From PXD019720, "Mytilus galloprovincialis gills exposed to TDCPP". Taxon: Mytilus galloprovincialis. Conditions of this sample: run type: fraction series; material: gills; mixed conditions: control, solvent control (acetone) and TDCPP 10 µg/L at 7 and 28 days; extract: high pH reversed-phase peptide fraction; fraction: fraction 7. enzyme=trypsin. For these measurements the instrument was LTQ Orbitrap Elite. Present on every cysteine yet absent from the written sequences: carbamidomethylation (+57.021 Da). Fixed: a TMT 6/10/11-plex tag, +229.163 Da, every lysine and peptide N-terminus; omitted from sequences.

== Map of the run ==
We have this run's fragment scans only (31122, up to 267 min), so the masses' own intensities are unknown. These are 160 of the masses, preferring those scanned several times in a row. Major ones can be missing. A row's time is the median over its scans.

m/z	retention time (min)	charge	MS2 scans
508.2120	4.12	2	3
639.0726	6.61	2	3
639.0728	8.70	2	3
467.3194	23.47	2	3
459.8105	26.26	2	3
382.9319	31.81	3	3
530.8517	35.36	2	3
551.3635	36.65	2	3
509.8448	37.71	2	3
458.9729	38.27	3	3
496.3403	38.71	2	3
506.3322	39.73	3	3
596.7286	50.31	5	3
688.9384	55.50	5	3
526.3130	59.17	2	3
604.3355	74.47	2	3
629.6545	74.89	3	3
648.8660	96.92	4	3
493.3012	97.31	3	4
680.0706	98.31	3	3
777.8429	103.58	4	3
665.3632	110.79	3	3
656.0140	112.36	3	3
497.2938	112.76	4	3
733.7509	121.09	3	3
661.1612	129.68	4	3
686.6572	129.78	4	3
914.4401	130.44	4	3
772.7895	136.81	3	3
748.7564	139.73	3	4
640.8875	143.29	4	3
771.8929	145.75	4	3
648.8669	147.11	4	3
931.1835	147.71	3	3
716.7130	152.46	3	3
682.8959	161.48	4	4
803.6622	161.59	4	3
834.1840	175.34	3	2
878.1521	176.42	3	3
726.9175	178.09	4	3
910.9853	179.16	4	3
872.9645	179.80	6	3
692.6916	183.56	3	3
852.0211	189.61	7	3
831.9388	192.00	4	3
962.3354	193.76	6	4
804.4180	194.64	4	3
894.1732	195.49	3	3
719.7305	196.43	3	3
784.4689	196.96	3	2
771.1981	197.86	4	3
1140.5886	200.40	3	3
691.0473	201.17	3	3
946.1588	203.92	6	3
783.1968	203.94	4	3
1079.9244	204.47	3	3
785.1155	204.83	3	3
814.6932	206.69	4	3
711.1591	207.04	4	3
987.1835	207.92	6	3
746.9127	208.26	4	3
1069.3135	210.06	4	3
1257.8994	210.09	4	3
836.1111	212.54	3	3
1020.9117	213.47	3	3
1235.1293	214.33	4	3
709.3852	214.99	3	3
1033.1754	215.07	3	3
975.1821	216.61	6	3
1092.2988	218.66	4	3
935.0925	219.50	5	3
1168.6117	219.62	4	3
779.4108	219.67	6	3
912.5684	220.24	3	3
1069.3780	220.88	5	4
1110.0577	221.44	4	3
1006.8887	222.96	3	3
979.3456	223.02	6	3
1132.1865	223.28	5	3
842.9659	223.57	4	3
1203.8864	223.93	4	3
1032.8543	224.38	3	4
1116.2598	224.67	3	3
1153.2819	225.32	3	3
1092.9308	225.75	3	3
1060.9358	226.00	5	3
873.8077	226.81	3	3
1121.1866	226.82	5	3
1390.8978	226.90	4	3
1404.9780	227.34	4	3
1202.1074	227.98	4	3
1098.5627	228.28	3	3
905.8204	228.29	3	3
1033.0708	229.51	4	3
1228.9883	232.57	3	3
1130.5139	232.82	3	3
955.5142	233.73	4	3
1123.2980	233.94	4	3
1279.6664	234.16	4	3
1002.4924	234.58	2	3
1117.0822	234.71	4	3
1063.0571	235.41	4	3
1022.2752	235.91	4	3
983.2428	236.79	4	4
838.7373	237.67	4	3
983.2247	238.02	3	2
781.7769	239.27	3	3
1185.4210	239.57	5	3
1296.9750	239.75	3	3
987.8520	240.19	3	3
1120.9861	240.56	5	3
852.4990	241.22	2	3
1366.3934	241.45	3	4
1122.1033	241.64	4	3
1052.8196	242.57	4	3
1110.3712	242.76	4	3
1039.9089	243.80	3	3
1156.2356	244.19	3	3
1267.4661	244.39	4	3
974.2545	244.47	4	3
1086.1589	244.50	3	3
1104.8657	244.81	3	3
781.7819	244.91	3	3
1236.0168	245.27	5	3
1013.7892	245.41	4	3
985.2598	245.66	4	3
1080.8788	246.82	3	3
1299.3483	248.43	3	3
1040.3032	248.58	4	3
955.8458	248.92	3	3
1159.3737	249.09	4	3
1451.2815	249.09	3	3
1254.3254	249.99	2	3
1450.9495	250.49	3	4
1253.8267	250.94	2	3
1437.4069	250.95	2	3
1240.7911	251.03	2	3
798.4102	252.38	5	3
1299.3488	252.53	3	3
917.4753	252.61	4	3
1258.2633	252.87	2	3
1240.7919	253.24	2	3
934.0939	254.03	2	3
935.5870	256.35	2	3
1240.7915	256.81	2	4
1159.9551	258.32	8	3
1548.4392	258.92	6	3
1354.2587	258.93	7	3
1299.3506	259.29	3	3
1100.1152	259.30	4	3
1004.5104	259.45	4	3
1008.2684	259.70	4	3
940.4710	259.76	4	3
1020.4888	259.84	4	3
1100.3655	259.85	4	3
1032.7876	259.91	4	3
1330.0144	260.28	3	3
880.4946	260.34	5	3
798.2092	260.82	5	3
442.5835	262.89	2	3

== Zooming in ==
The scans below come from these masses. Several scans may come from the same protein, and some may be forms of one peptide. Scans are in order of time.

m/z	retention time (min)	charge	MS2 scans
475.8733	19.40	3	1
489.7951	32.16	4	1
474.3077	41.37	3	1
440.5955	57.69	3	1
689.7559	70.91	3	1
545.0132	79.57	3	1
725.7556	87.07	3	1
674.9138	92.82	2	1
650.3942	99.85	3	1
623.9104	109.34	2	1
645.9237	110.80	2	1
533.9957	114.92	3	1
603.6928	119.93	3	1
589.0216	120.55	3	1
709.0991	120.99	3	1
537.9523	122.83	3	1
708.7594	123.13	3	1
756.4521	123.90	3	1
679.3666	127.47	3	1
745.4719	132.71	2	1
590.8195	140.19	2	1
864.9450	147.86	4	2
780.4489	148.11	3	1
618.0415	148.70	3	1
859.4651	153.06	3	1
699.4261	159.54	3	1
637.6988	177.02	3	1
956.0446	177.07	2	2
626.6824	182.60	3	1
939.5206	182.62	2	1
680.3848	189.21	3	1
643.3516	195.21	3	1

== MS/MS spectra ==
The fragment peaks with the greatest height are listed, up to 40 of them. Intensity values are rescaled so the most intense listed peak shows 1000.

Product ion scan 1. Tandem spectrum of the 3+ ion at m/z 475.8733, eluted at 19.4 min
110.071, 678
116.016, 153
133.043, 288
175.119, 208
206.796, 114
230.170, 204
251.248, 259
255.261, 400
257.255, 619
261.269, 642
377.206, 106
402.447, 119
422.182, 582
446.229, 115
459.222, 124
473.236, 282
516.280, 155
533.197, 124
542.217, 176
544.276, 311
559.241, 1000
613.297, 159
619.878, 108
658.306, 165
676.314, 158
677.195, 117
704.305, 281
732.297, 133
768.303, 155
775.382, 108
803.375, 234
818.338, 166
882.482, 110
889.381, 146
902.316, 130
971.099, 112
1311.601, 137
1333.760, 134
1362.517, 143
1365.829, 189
Peak assignments:
  175.12 y1 +R
  422.18 y3 +CS
  559.24 y4 +H
  658.31 y5 +V
  818.34 y6 +C
  889.38 y7 +A
  377.21 b1 +M(+15.99)
  768.30 b4 +CAC
  542.22 y4-NH3
  473.24 b2-CH4SO
  544.28 b3-CH4SO
  704.31 b4-CH4SO
  803.38 b5-CH4SO
  110.07 imm(H)
  133.04 imm(C(cam))
  230.17 intact tag
Suggested sequence: M(+15.99)CACVHCSR
Confidence: 0.99

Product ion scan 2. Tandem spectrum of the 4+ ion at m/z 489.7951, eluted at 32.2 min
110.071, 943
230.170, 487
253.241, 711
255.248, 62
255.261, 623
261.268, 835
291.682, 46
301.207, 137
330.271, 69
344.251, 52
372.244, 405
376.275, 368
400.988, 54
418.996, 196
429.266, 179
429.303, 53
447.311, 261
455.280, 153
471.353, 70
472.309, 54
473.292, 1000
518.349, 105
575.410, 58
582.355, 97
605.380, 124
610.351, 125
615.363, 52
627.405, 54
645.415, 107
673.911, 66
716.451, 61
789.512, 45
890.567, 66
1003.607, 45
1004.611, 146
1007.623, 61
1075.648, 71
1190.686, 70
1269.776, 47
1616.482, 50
Peak assignments:
  376.28 y1 +K
  673.91 y8^2
  301.21 b1 +A
  372.24 b2 +A
  473.29 b3 +T
  610.35 b4 +H
  455.28 b3-H2O
  344.25 a2
  582.36 a4
  110.07 imm(H)
  230.17 intact tag
Suggested sequence: AATHNANTNVKK
Confidence: 0.90

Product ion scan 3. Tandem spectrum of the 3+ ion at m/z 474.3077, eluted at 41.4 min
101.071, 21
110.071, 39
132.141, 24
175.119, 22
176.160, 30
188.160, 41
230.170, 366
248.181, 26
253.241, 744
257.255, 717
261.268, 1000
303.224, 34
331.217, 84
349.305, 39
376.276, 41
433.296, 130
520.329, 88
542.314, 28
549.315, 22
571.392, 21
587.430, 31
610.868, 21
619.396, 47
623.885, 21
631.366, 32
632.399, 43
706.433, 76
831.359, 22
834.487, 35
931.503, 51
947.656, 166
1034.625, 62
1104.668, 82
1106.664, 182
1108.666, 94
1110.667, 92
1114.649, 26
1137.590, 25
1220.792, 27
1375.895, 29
Peak assignments:
  376.28 y1 +K
  433.30 y2 +G
  520.33 y3 +S
  619.40 y4 +V
  706.43 y5 +S
  834.49 y6 +Q
  587.43 b1 +K
  101.07 imm(Q)
  230.17 intact tag
Suggested sequence: KQSVSGK
Confidence: 0.85

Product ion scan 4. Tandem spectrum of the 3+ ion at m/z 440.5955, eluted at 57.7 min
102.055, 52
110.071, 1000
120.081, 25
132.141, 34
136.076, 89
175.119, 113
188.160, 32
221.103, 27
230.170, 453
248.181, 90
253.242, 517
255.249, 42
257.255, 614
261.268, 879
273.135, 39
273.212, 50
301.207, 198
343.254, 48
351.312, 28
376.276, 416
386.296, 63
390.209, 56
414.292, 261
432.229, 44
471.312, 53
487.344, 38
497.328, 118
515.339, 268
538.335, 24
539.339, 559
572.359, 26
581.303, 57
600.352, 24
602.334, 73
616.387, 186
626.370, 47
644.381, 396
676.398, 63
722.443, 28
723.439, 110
Peak assignments:
  376.28 y1 +K
  539.34 y2 +Y
  676.40 y3 +H
  301.21 b1 +A
  414.29 b2 +I
  515.34 b3 +T
  644.38 b4 +E
  497.33 b3-H2O
  626.37 b4-H2O
  273.21 a1
  386.30 a2
  487.34 a3
  616.39 a4
  102.06 imm(E)
  110.07 imm(H)
  136.08 imm(Y)
  230.17 intact tag
Suggested sequence: AITEHYK
Confidence: 0.99

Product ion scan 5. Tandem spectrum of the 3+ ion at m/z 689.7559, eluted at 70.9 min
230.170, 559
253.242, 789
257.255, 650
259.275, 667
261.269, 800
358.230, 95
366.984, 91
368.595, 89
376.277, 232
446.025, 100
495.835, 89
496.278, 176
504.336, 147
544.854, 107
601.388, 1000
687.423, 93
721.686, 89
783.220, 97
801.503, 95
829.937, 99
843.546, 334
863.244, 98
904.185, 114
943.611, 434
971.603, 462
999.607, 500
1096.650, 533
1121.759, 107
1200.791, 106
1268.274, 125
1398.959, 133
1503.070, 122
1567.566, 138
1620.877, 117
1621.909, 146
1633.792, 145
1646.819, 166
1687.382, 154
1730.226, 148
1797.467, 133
Peak assignments:
  376.28 y1 +K
  504.34 y2 +Q
  601.39 y3 +P
  801.50 y5 +LS
  999.61 y7 +PT
  1096.65 y8 +P
  358.23 b1 +Q
  843.55 b3 +KQ
  971.60 b4 +Q
  943.61 a4
  496.28 PPTLS internal
  230.17 intact tag
Suggested sequence: QKQQPPTLSPQK
Confidence: 0.99

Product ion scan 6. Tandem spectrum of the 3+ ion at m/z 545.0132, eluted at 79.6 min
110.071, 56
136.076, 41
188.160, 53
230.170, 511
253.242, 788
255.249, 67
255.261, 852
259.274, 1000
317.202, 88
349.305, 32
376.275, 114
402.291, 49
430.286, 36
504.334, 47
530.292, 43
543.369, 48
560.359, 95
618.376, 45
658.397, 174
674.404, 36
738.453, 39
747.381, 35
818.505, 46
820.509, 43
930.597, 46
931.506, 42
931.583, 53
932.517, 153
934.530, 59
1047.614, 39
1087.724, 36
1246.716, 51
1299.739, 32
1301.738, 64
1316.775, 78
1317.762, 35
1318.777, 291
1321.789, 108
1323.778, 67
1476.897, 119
Peak assignments:
  376.28 y1 +K
  504.33 y2 +Q
  618.38 y3 +N
  317.20 b1 +S
  430.29 b2 +I
  543.37 b3 +L
  658.40 b4 +D
  402.29 a2
  230.17 intact tag
Suggested sequence: SILDKNQK
Confidence: 0.90

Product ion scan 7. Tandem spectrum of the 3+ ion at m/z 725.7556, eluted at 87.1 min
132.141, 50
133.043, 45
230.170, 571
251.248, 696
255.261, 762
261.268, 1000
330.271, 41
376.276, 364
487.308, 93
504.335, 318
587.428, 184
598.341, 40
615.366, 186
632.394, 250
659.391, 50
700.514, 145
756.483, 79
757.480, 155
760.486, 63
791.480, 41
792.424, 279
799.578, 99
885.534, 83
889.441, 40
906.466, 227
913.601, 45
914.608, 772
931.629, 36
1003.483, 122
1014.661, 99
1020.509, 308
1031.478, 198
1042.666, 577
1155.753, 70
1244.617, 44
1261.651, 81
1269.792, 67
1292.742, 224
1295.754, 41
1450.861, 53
Peak assignments:
  376.28 y1 +K
  504.34 y2 +Q
  632.39 y3 +Q
  792.42 y4 +C
  906.47 y5 +N
  1020.51 y6 +N
  1261.65 y8 +QI
  587.43 b1 +K
  700.51 b2 +L
  799.58 b3 +V
  914.61 b4 +D
  1042.67 b5 +Q
  1155.75 b6 +I
  1269.79 b7 +N
  487.31 y2-NH3
  615.37 y3-NH3
  889.44 y5-NH3
  1003.48 y6-NH3
  1244.62 y8-NH3
  133.04 imm(C(cam))
  230.17 intact tag
Suggested sequence: KLVDQINNCQQK
Confidence: 0.99

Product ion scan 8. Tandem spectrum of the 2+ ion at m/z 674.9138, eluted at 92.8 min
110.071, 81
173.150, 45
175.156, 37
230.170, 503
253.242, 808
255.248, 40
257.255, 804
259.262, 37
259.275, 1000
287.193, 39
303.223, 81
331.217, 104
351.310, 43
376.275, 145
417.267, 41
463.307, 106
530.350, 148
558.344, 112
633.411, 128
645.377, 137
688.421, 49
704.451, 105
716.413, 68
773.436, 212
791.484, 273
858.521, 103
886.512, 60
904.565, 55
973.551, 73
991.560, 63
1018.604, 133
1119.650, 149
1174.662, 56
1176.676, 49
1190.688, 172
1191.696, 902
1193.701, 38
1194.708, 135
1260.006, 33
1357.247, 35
Peak assignments:
  376.28 y1 +K
  463.31 y2 +S
  633.41 y4 +GL
  704.45 y5 +A
  791.48 y6 +S
  904.57 y7 +L
  1018.60 y8 +N
  331.22 b1 +T
  558.34 b3 +NL
  645.38 b4 +S
  716.41 b5 +A
  773.44 b6 +G
  886.51 b7 +L
  973.55 b8 +S
  303.22 a1
  417.27 a2
  530.35 a3
  688.42 a5
  858.52 a7
  230.17 intact tag
Suggested sequence: TNLSAGLSK
Confidence: 0.99

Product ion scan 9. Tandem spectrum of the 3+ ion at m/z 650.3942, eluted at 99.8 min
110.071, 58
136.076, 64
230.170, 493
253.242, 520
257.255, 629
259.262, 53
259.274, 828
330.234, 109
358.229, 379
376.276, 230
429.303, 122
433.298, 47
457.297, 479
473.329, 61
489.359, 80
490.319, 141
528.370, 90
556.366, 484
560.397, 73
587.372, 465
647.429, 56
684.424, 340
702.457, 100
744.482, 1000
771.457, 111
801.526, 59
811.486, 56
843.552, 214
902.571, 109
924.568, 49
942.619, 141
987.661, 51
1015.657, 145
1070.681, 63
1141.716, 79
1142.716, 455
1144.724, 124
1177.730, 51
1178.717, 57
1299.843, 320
Peak assignments:
  376.28 y1 +K
  433.30 y2 +G
  490.32 y3 +G
  587.37 y4 +P
  684.42 y5 +P
  771.46 y6 +S
  702.46 b2 +KD
  801.53 b3 +V
  902.57 b4 +T
  1015.66 b5 +L
  1178.72 b6 +Y
  987.66 a5
  136.08 imm(Y)
  230.17 intact tag
Suggested sequence: KDVTLYSPPGGK
Confidence: 0.99
Likely co-fragmented peptide: QVVPSALK/2 at m/z 650.42, with b2 457.30, y2 489.36, b3 556.37, y3 560.40, y4 647.43, y5 744.48, b6 811.49, y6 843.55, b7 924.57, y7 942.62

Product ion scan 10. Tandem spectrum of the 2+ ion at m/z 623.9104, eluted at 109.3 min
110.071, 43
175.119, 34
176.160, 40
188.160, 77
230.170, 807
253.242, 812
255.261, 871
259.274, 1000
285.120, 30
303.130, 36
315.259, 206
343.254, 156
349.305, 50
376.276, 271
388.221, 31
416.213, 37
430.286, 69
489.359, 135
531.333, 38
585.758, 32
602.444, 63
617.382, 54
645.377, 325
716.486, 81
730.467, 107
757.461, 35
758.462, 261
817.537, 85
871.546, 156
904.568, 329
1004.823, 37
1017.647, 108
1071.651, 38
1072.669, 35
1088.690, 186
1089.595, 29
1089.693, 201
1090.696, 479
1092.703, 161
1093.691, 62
Peak assignments:
  376.28 y1 +K
  489.36 y2 +I
  602.44 y3 +I
  716.49 y4 +N
  817.54 y5 +T
  904.57 y6 +S
  343.25 b1 +I
  430.29 b2 +S
  531.33 b3 +T
  645.38 b4 +N
  758.46 b5 +I
  871.55 b6 +I
  315.26 a1
  617.38 a4
  730.47 a5
  285.12 STN-H2O internal
  303.13 STN internal
  416.21 STNI internal
  230.17 intact tag
Suggested sequence: ISTNIIK
Confidence: 0.98

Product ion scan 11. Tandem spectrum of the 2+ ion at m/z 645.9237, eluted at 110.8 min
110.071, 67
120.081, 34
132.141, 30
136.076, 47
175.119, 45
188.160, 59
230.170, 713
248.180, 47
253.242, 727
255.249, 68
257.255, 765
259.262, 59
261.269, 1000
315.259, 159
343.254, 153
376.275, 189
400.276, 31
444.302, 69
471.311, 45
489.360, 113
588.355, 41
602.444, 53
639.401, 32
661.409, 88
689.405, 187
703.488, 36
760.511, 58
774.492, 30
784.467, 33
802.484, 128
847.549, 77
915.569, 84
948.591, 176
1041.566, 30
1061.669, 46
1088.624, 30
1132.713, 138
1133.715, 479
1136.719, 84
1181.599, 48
Peak assignments:
  376.28 y1 +K
  489.36 y2 +L
  602.44 y3 +I
  703.49 y4 +T
  760.51 y5 +G
  847.55 y6 +S
  948.59 y7 +T
  343.25 b1 +I
  444.30 b2 +T
  588.36 b4 +SG
  689.41 b5 +T
  802.48 b6 +I
  915.57 b7 +L
  315.26 a1
  661.41 a5
  774.49 a6
  230.17 intact tag
Suggested sequence: ITSGTILK
Confidence: 0.99

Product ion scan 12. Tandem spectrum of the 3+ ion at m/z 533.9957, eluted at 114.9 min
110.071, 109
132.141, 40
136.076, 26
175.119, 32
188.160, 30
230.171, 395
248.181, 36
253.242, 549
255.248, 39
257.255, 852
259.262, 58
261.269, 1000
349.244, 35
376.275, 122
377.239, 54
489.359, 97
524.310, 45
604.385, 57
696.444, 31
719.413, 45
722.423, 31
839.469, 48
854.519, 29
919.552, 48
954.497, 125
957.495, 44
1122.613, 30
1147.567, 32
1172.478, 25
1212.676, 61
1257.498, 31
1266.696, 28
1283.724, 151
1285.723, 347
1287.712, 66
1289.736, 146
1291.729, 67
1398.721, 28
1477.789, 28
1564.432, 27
Peak assignments:
  376.28 y1 +K
  489.36 y2 +I
  604.39 y3 +D
  719.41 y4 +D
  377.24 b1 +F
  524.31 b2 +F
  349.24 a1
  230.17 intact tag
Suggested sequence: FFKDDIK
Confidence: 0.90

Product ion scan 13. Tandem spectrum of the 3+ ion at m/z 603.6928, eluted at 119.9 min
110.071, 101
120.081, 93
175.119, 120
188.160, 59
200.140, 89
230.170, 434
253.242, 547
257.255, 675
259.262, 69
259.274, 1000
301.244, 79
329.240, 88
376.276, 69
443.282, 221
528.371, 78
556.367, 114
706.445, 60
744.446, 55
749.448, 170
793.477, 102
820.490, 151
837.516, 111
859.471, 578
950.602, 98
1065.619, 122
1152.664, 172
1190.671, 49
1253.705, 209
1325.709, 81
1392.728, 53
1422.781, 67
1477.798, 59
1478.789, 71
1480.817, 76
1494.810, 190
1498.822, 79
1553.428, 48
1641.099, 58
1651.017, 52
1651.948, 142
Peak assignments:
  175.12 y1 +R
  837.52 y5
  950.60 y6 +I
  1065.62 y7 +D
  1152.66 y8 +S
  1253.71 y9 +T
  1480.82 y11 +NL
  329.24 b1 +V
  443.28 b2 +N
  556.37 b3 +L
  744.45 b5 +TS
  859.47 b6 +D
  1190.67 b9 +IAF
  749.45 y4-NH3
  820.49 y5-NH3
  301.24 a1
  528.37 a3
  120.08 imm(F)
  230.17 intact tag
Suggested sequence: VNLTSDIAFSKR
Confidence: 0.99

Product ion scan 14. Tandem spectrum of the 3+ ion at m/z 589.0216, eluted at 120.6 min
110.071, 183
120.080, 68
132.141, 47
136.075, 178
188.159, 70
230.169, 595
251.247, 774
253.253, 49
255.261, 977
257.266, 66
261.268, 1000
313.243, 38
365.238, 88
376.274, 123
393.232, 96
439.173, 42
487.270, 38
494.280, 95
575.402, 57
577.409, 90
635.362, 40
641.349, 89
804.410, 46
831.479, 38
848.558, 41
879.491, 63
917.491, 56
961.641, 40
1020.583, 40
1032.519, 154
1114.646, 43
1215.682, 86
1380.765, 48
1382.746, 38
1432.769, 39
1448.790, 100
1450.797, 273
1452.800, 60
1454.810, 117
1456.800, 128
Peak assignments:
  376.27 y1 +K
  848.56 y3 +DK
  961.64 y4 +L
  393.23 b1 +Y
  494.28 b2 +T
  641.35 b3 +F
  804.41 b4 +Y
  917.49 b5 +L
  1032.52 b6 +D
  365.24 a1
  120.08 imm(F)
  136.08 imm(Y)
  230.17 intact tag
Suggested sequence: YTFYLDKK
Confidence: 0.99

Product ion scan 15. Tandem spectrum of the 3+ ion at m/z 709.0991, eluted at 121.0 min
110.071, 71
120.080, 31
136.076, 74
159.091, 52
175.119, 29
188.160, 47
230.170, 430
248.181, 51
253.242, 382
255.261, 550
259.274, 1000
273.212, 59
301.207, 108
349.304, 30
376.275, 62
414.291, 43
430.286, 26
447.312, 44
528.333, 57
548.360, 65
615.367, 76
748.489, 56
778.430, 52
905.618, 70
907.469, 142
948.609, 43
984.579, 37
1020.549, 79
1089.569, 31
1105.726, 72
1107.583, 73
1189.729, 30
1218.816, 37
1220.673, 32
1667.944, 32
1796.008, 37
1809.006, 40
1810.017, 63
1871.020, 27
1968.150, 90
Peak assignments:
  376.28 y1 +K
  447.31 y2 +A
  548.36 y3 +T
  905.62 y4 +K
  1105.73 y6 +SI
  1218.82 y7 +L
  301.21 b1 +A
  414.29 b2 +L
  528.33 b3 +N
  615.37 b4 +S
  778.43 b5 +Y
  907.47 b6 +E
  1020.55 b7 +L
  1107.58 b8 +S
  1220.67 b9 +I
  430.29 y2-NH3
  1089.57 b8-H2O
  273.21 a1
  136.08 imm(Y)
  230.17 intact tag
Suggested sequence: ALNSYELSIKTAK
Confidence: 0.99

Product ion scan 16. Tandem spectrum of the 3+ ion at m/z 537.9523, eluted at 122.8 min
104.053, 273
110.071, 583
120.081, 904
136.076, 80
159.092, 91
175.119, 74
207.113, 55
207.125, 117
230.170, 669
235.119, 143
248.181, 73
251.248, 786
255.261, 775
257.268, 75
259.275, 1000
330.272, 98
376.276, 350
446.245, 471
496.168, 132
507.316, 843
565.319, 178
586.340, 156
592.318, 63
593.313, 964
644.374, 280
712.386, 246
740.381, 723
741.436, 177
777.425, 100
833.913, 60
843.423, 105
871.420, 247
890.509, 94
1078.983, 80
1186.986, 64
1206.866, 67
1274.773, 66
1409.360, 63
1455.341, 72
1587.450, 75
Peak assignments:
  376.28 y1 +K
  507.32 y2 +M
  644.37 y3 +H
  446.25 b2 +SE
  593.31 b3 +F
  740.38 b4 +F
  871.42 b5 +M
  565.32 a3
  712.39 a4
  843.42 a5
  207.13 PH-CO internal
  235.12 PH internal
  104.05 imm(M)
  110.07 imm(H)
  120.08 imm(F)
  230.17 intact tag
Suggested sequence: SEFFMPHMK
Confidence: 0.99

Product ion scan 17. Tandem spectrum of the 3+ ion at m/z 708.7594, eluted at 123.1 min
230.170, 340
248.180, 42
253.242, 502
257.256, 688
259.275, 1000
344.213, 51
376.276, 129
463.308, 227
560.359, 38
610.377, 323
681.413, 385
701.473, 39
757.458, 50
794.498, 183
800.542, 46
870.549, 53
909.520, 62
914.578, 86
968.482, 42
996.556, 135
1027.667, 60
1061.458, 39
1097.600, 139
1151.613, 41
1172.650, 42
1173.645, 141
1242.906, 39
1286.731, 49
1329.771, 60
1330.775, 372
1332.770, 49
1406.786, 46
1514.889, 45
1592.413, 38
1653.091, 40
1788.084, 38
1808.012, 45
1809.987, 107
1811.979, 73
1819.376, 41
Peak assignments:
  376.28 y1 +K
  463.31 y2 +S
  610.38 y3 +F
  681.41 y4 +A
  794.50 y5 +I
  909.52 y6 +D
  996.56 y7 +S
  1097.60 y8 +T
  344.21 b1 +N
  701.47 b2 +K
  800.54 b3 +V
  914.58 b4 +N
  1027.67 b5 +L
  1330.78 b8 +TSD
  1514.89 b10 +IA
  230.17 intact tag
Suggested sequence: NKVNLTSDIAFSK
Confidence: 0.99

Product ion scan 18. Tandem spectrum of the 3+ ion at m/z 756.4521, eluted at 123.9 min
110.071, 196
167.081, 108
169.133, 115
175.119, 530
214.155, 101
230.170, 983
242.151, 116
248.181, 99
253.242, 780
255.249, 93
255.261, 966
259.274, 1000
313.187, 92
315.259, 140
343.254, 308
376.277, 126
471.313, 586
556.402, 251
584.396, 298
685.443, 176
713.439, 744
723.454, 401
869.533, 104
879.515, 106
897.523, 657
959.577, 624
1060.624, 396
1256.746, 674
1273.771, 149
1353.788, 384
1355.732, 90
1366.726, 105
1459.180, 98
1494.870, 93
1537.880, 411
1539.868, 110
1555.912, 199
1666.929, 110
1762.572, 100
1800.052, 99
Peak assignments:
  175.12 y1 +R
  723.45 y7
  1273.77 y12
  343.25 b1 +L
  471.31 b2 +Q
  584.40 b3 +I
  713.44 b4 +E
  897.52 b6 +PS
  959.58 y9-NH3
  1060.62 y10-NH3
  1256.75 y12-NH3
  1353.79 y13-NH3
  1537.88 y15-NH3
  1666.93 y16-NH3
  879.52 b6-H2O
  315.26 a1
  556.40 a3
  685.44 a4
  869.53 a6
  214.16 QI-CO internal
  242.15 QI internal
  230.17 intact tag
Suggested sequence: LQIEPSPPVTPRPVGPVVR
Confidence: 0.90

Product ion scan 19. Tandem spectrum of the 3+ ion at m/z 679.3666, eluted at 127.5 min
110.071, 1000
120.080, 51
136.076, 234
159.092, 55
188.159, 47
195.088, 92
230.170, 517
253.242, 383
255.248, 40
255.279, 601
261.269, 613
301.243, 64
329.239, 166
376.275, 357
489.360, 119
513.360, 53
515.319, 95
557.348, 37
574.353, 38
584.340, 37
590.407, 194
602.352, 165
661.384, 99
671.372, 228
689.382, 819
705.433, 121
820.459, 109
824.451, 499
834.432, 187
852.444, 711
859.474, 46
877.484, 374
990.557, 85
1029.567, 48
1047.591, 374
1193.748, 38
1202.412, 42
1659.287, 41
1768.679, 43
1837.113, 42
Peak assignments:
  376.28 y1 +K
  489.36 y2 +L
  590.41 y3 +T
  705.43 y4 +D
  820.46 y5 +D
  877.48 y6 +G
  990.56 y7 +L
  1047.59 y8 +G
  329.24 b1 +V
  515.32 b2 +W
  602.35 b3 +S
  689.38 b4 +S
  852.44 b5 +Y
  859.47 y6-H2O
  584.34 b3-H2O
  671.37 b4-H2O
  834.43 b5-H2O
  301.24 a1
  574.35 a3
  661.38 a4
  824.45 a5
  195.09 HG internal
  110.07 imm(H)
  136.08 imm(Y)
  159.09 imm(W)
  230.17 intact tag
Suggested sequence: VWSSYHGLGDDTLK
Confidence: 0.99

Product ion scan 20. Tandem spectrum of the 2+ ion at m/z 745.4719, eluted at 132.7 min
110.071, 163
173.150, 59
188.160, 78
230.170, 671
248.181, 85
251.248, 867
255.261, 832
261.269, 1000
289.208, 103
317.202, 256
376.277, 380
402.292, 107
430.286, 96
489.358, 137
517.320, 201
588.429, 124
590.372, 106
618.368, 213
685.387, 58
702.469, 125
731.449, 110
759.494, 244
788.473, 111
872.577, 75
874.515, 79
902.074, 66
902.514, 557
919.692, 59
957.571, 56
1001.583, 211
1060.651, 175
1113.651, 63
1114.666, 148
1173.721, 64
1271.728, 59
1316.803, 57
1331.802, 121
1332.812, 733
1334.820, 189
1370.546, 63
Peak assignments:
  376.28 y1 +K
  489.36 y2 +I
  588.43 y3 +V
  702.47 y4 +N
  759.49 y5 +G
  872.58 y6 +L
  1060.65 y8 +ST
  317.20 b1 +S
  430.29 b2 +L
  517.32 b3 +S
  618.37 b4 +T
  731.45 b5 +L
  788.47 b6 +G
  902.51 b7 +N
  1001.58 b8 +V
  1114.67 b9 +I
  289.21 a1
  402.29 a2
  590.37 a4
  874.52 a7
  230.17 intact tag
Suggested sequence: SLSTLGNVIK
Confidence: 0.99

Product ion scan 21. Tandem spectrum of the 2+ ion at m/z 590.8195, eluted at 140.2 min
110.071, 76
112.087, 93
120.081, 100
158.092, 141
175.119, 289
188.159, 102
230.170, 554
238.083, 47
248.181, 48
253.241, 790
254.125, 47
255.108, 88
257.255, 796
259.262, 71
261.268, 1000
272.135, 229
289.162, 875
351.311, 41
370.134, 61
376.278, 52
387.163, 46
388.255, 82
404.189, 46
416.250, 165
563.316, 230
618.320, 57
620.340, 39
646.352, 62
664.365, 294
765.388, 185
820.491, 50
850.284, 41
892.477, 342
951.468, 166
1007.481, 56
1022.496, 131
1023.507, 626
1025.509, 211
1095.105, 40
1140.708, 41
Peak assignments:
  175.12 y1 +R
  289.16 y2 +N
  404.19 y3 +D
  618.32 y5 +TL
  765.39 y6 +F
  416.25 b1 +W
  563.32 b2 +F
  664.37 b3 +T
  892.48 b5 +LD
  158.09 y1-NH3
  272.14 y2-NH3
  387.16 y3-NH3
  646.35 b3-H2O
  388.26 a1
  112.09 imm(R-NH3)
  120.08 imm(F)
  230.17 intact tag
Suggested sequence: WFTLDNR
Confidence: 0.99

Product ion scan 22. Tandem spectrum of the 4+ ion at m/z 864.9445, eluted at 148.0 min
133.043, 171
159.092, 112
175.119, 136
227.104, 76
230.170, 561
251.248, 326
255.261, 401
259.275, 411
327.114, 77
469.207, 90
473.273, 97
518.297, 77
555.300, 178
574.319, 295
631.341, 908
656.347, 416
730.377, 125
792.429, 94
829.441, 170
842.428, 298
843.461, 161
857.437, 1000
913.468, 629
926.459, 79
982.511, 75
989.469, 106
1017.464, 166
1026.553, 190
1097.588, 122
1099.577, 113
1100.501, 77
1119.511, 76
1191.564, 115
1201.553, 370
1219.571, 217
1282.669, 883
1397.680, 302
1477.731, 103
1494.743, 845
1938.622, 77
Peak assignments:
  175.12 y1 +R
  555.30 y5
  656.35 y6 +T
  842.43 y7 +W
  913.47 y8 +A
  1026.55 y9 +I
  1097.59 y10 +A
  1282.67 y12 +GQ
  1397.68 y13 +N(+0.98)
  1494.74 y14 +P
  473.27 b2 +WG
  574.32 b3 +T
  631.34 b4 +G
  857.44 b6 +PE
  1017.46 b7 +C
  1219.57 b9 +TT
  1477.73 y14-NH3
  1100.50 b8-H2O
  1201.55 b9-H2O
  829.44 a6
  989.47 a7
  1191.56 a9
  227.10 PE internal
  469.21 PN(+0.98)GQA internal
  518.30 CK internal
  730.38 CKPN(+0.98) internal
  133.04 imm(C(cam))
  159.09 imm(W)
  230.17 intact tag
Suggested sequence: WGTGPECTTILCKPN(+0.98)GQAIAWTTAAHR
Confidence: 0.90

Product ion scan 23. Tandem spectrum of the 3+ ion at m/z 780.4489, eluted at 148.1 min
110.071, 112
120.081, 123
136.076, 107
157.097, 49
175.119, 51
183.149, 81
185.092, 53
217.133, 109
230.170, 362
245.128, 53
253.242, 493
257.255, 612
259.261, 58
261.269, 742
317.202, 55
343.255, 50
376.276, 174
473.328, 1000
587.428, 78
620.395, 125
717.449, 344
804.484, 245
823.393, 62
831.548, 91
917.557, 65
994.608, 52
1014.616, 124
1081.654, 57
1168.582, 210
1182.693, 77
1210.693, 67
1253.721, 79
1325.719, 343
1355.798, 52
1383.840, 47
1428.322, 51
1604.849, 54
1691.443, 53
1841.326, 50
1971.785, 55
Peak assignments:
  376.28 y1 +K
  473.33 y2 +P
  620.40 y3 +F
  717.45 y4 +P
  804.48 y5 +S
  917.56 y6 +L
  1014.62 y7 +P
  587.43 b1 +K
  831.55 b3 +LM
  994.61 b4 +Y
  1081.65 b5 +S
  1210.69 b6 +E
  1325.72 b7 +D
  1182.69 a6
  157.10 SP-CO internal
  185.09 SP internal
  217.13 PF-CO internal
  245.13 PF internal
  120.08 imm(F)
  136.08 imm(Y)
  230.17 intact tag
Suggested sequence: KLMYSEDPLSPFPK
Confidence: 0.99

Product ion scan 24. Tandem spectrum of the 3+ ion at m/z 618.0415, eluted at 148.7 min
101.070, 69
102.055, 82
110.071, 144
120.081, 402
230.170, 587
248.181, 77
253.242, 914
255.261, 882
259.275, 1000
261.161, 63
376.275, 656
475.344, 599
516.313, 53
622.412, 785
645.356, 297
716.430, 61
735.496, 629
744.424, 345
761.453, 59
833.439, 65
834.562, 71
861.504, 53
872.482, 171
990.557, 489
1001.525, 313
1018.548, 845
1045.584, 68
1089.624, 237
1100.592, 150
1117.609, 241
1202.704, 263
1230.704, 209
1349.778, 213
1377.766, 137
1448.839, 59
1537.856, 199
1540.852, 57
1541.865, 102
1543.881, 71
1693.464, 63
Peak assignments:
  376.28 y1 +K
  475.34 y2 +V
  622.41 y3 +F
  735.50 y4 +L
  834.56 y5 +V
  761.45 b4
  1018.55 b6 +QE
  1117.61 b7 +V
  1230.70 b8 +L
  1377.77 b9 +F
  516.31 b2-NH3
  645.36 b3-NH3
  744.42 b4-NH3
  872.48 b5-NH3
  1001.53 b6-NH3
  1100.59 b7-NH3
  990.56 a6
  1089.62 a7
  1202.70 a8
  1349.78 a9
  261.16 LF internal
  101.07 imm(Q)
  102.06 imm(E)
  120.08 imm(F)
  230.17 intact tag
Suggested sequence: FREVQEVLFVK
Confidence: 0.99

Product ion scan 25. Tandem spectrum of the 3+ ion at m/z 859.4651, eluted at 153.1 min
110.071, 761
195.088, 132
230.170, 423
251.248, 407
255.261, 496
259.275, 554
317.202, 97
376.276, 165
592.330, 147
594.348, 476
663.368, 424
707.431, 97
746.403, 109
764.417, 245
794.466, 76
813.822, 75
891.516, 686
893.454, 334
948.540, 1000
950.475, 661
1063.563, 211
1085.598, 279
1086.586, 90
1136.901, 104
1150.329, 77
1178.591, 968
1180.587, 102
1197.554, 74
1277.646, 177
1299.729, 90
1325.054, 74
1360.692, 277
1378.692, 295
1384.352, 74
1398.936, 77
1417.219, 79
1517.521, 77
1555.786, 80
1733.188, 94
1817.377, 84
Peak assignments:
  376.28 y1 +K
  594.35 y3 +SM
  707.43 y4 +I
  794.47 y5 +S
  891.52 y6 +P
  948.54 y7 +G
  1085.60 y8 +H
  1299.73 y10 +TI
  317.20 b1 +S
  592.33 b4 +FGA
  663.37 b5 +A
  764.42 b6 +T
  893.45 b7 +E
  950.48 b8 +G
  1063.56 b9 +I
  1178.59 b10 +D
  1277.65 b11 +V
  1378.69 b12 +T
  746.40 b6-H2O
  1360.69 b12-H2O
  195.09 HG internal
  110.07 imm(H)
  230.17 intact tag
Suggested sequence: SFGAATEGIDVTIHGPSISMK
Confidence: 0.99

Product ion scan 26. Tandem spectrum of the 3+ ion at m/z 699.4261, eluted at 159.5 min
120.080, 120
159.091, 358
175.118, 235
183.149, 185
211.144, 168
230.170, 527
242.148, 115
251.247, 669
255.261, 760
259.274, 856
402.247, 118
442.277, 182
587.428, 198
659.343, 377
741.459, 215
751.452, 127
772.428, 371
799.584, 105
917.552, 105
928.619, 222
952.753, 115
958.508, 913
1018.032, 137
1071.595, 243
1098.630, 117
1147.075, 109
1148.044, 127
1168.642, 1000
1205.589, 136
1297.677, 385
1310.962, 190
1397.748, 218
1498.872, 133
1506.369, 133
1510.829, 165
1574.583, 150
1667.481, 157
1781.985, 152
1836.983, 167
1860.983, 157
Peak assignments:
  175.12 y1 +R
  402.25 y3 +LN
  659.34 y5 +QE
  772.43 y6 +L
  958.51 y7 +W
  1071.60 y8 +I
  1168.64 y9 +P
  1297.68 y10 +E
  587.43 b1 +K
  799.58 b3 +IV
  928.62 b4 +E
  183.15 PI-CO internal
  211.14 PI internal
  242.15 LQ internal
  159.09 imm(W)
  230.17 intact tag
Suggested sequence: KIVEPIWLQELNR
Confidence: 0.99

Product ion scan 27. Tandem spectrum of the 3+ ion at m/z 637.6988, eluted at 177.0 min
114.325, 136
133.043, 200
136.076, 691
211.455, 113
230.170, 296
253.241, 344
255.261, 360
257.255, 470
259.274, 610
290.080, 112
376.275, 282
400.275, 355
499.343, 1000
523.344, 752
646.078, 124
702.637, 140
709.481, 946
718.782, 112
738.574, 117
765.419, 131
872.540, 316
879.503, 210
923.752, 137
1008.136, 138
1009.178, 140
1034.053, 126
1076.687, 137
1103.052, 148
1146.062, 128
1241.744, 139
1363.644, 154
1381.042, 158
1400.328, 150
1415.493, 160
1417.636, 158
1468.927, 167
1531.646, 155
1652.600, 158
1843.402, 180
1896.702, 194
Peak assignments:
  376.28 y1 +K
  523.34 y2 +F
  879.50 y5 +ENI
  400.28 b2 +GI
  499.34 b3 +V
  709.48 b5 +PL
  872.54 b6 +Y
  290.08 CE internal
  133.04 imm(C(cam))
  136.08 imm(Y)
  230.17 intact tag
Suggested sequence: GIVPLYCENIFK
Confidence: 0.99

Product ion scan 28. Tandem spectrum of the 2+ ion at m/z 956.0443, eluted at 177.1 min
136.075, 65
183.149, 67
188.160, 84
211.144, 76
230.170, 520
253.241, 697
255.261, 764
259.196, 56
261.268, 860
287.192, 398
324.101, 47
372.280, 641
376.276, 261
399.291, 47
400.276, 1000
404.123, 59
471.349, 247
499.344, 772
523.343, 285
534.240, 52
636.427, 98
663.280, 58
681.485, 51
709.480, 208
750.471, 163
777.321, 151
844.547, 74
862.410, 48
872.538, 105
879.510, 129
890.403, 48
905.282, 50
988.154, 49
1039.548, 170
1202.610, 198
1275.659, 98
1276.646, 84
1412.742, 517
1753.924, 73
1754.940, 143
The same neutral mass as scan 27, at another charge and at about the same time. Shared peaks include that scan's b2, b3, b5, b6, y1, y2 and y5.
Peak assignments:
  376.28 y1 +K
  523.34 y2 +F
  636.43 y3 +I
  750.47 y4 +N
  879.51 y5 +E
  1039.55 y6 +C
  1202.61 y7 +Y
  1412.74 y9 +PL
  287.19 b1 +G
  400.28 b2 +I
  499.34 b3 +V
  709.48 b5 +PL
  872.54 b6 +Y
  1275.66 b9 +CEN
  259.20 a1
  372.28 a2
  471.35 a3
  681.49 a5
  844.55 a6
  183.15 PL-CO internal
  211.14 PL internal
  324.10 YC internal
  404.12 CEN internal
  534.24 PLYC internal
  663.28 PLYCE internal
  777.32 PLYCEN internal
  136.08 imm(Y)
  230.17 intact tag
Suggested sequence: GIVPLYCENIFK
Confidence: 0.99

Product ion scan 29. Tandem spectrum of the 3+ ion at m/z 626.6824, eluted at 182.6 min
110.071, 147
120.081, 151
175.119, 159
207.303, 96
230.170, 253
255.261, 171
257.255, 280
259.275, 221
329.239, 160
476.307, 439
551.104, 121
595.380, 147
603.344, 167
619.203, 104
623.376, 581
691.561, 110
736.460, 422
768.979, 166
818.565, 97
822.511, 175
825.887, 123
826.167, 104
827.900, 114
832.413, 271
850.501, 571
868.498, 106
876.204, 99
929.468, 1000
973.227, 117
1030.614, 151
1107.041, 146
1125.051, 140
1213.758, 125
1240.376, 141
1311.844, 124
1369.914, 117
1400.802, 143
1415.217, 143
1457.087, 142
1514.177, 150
Peak assignments:
  175.12 y1 +R
  603.34 y5
  832.41 y7 +ND
  929.47 y8 +P
  329.24 b1 +V
  476.31 b2 +F
  623.38 b3 +F
  736.46 b4 +L
  850.50 b5 +N
  595.38 a3
  822.51 a5
  120.08 imm(F)
  230.17 intact tag
Suggested sequence: VFFLNVPNDSVIER
Confidence: 0.99

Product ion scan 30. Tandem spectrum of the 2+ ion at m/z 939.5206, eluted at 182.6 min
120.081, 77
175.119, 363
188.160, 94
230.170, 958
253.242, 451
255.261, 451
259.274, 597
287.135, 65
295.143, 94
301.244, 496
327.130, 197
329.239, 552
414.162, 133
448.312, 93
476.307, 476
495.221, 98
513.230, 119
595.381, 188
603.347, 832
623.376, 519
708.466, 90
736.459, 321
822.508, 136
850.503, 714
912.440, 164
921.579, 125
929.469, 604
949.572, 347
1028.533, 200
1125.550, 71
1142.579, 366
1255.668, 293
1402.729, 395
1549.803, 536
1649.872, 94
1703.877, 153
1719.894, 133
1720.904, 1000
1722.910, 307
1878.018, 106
Same neutral mass as scan 29, in a different charge state and at about the same time. The peaks in common include scan 29's b1, b2, b3, b4, b5, y1, y5 and y8.
Peak assignments:
  175.12 y1 +R
  603.35 y5
  929.47 y8 +PND
  1028.53 y9 +V
  1142.58 y10 +N
  1255.67 y11 +L
  1402.73 y12 +F
  1549.80 y13 +F
  329.24 b1 +V
  476.31 b2 +F
  623.38 b3 +F
  736.46 b4 +L
  850.50 b5 +N
  949.57 b6 +V
  287.14 y2-NH3
  912.44 y8-NH3
  1125.55 y10-NH3
  301.24 a1
  448.31 a2
  595.38 a3
  708.47 a4
  822.51 a5
  921.58 a6
  295.14 FF internal
  327.13 PND internal
  414.16 PNDS internal
  513.23 PNDSV internal
  120.08 imm(F)
  230.17 intact tag
Suggested sequence: VFFLNVPNDSVIER
Confidence: 0.99

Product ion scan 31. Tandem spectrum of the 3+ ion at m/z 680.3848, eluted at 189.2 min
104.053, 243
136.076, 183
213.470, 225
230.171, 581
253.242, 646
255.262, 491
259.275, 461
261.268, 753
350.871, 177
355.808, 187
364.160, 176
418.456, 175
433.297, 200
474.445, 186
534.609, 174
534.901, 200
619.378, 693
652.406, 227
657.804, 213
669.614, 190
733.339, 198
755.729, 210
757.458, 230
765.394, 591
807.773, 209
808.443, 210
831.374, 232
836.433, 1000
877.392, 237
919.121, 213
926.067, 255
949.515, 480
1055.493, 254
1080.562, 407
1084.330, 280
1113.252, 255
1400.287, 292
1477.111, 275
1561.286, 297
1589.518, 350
Peak assignments:
  433.30 y2 +GK
  619.38 y3 +W
  765.39 b5
  836.43 b6 +A
  949.52 b7 +I
  1080.56 b8 +M
  808.44 a6
  104.05 imm(M)
  136.08 imm(Y)
  230.17 intact tag
Suggested sequence: YVSEGAIMVQIWGK
Confidence: 0.90

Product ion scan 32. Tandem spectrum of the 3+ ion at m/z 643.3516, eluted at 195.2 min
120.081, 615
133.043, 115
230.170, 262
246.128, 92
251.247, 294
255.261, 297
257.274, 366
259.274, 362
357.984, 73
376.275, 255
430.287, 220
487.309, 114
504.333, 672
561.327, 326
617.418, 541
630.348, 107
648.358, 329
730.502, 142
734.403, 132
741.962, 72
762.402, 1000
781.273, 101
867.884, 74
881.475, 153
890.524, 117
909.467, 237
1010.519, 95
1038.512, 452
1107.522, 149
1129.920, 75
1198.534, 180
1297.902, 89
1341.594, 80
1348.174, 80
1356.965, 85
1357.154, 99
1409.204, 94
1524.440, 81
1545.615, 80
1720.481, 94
Peak assignments:
  376.28 y1 +K
  504.33 y2 +Q
  617.42 y3 +L
  730.50 y4 +L
  430.29 b2 +SL
  561.33 b3 +M
  648.36 b4 +S
  762.40 b5 +N
  909.47 b6 +F
  1038.51 b7 +E
  1198.53 b8 +C
  487.31 y2-NH3
  630.35 b4-H2O
  734.40 a5
  881.48 a6
  1010.52 a7
  120.08 imm(F)
  133.04 imm(C(cam))
  230.17 intact tag
Suggested sequence: SLMSNFECLLQK
Confidence: 0.99

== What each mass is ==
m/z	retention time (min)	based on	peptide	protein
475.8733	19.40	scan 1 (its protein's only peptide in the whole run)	M(+15.99)CACVHCSR	Myticin-A (P82103) (rests on one peptide)
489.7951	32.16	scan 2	AATHNANTNVKK	Kinesin-like protein 6 (A0A8B6FW02)
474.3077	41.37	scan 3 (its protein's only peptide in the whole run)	KQSVSGK	KATNB1 (rests on one peptide)
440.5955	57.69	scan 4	AITEHYK	VWFA domain-containing protein (A0A8B6HQZ2)
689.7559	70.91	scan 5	QKQQPPTLSPQK	LTD domain-containing protein (A0A8B6BUK4)
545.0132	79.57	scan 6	SILDKNQK	Kinesin-like protein 6 (A0A8B6FW02)
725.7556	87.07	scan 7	KLVDQINNCQQK	LTD domain-containing protein (A0A8B6BUK4)
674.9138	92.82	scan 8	TNLSAGLSK	VWFA domain-containing protein (A0A8B6HQZ2)
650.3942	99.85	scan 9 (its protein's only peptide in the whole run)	KDVTLYSPPGGK	Uncharacterized protein (A0A8B6EUD6) (rests on one peptide)
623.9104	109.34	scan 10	ISTNIIK	Kinesin-like protein 6 (A0A8B6FW02)
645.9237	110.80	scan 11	ITSGTILK	SUMO-activating enzyme subunit (A0A8B6ET84)
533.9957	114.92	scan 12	FFKDDIK	SUMO-activating enzyme subunit (A0A8B6ET84)
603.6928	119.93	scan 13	VNLTSDIAFSKR	Large ribosomal subunit protein eL22 (A0A8B6F9E7)
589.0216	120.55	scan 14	YTFYLDKK	Kinesin-like protein 6 (A0A8B6FW02)
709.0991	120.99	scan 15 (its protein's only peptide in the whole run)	ALNSYELSIKTAK	Large ribosomal subunit protein uL29 (A0A8B6EN17) (rests on one peptide)
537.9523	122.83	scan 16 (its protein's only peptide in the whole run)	SEFFMPHMK	Guanine nucleotide exchange factor MSS4 (A0A8B6DZV8) (rests on one peptide)
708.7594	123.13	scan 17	NKVNLTSDIAFSK	Large ribosomal subunit protein eL22 (A0A8B6F9E7)
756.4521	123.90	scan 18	LQIEPSPPVTPRPVGPVVR	LTD domain-containing protein (A0A8B6BUK4)
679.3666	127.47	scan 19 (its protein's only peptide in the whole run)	VWSSYHGLGDDTLK	Uncharacterized protein (A0A8B6E2Y5) (rests on one peptide)
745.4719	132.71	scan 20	SLSTLGNVIK	a variant or close relative of Kinesin-like protein 6 (A0A8B6FW02)
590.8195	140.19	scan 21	WFTLDNR	Uncharacterized protein (A0A8B6EN21)
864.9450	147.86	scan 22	WGTGPECTTILCKPN(+0.98)GQAIAWTTAAHR	LTD domain-containing protein (A0A8B6BUK4)
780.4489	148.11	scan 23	KLMYSEDPLSPFPK	Uncharacterized protein (A0A8B6EN21)
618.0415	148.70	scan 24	FREVQEVLFVK	LTD domain-containing protein (A0A8B6BUK4)
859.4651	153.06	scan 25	SFGAATEGIDVTIHGPSISMK	Kinesin-like protein 6 (A0A8B6FW02)
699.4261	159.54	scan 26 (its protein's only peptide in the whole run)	KIVEPIWLQELNR	VWFA domain-containing protein (A0A8B6GEK1) (rests on one peptide)
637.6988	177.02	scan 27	GIVPLYCENIFK	Kinesin-like protein 6 (A0A8B6FW02)
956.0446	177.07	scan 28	GIVPLYCENIFK	Kinesin-like protein 6 (A0A8B6FW02)
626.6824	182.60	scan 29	VFFLNVPNDSVIER	Adenylate kinase (A0A8B6H7L7)
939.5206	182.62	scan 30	VFFLNVPNDSVIER	Adenylate kinase (A0A8B6H7L7)
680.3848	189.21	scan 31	YVSEGAIMVQIWGK	Kinesin-like protein 6 (A0A8B6FW02)
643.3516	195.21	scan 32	SLMSNFECLLQK	VWFA domain-containing protein (A0A8B6HQZ2)

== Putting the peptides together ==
- Scans 2, 6, 10, 14, 20, 25, 27, 28 and 31: 8 peptides of Kinesin-like protein 6 (MGAL_10B076304, A0A8B6FW02) or of its close relatives.
- Scans 4, 8 and 32: 3 peptides of VWFA domain-containing protein (MGAL_10B041648, A0A8B6HQZ2). These scans cover residues 282-290, 514-520 and 584-595 of its 692 residues.
- Scans 5, 7, 18, 22 and 24: 5 peptides of LTD domain-containing protein (MGAL_10B025541, A0A8B6BUK4). These scans cover residues 334-345, 554-564, 718-736, 883-909 and 965-976 of its 1108 residues.
- Scans 11 and 12: 2 peptides of SUMO-activating enzyme subunit (MGAL_10B038959, A0A8B6ET84). These scans cover residues 261-267 and 503-510 of its 619 residues.
- Scans 13 and 17: 2 peptides of Large ribosomal subunit protein eL22 (MGAL_10B090182, A0A8B6F9E7). These scans cover residues 73-86 of its 134 residues.
- Scans 21 and 23: 2 peptides of Uncharacterized protein (MGAL_10B000373, A0A8B6EN21). These scans cover residues 300-320 of its 398 residues.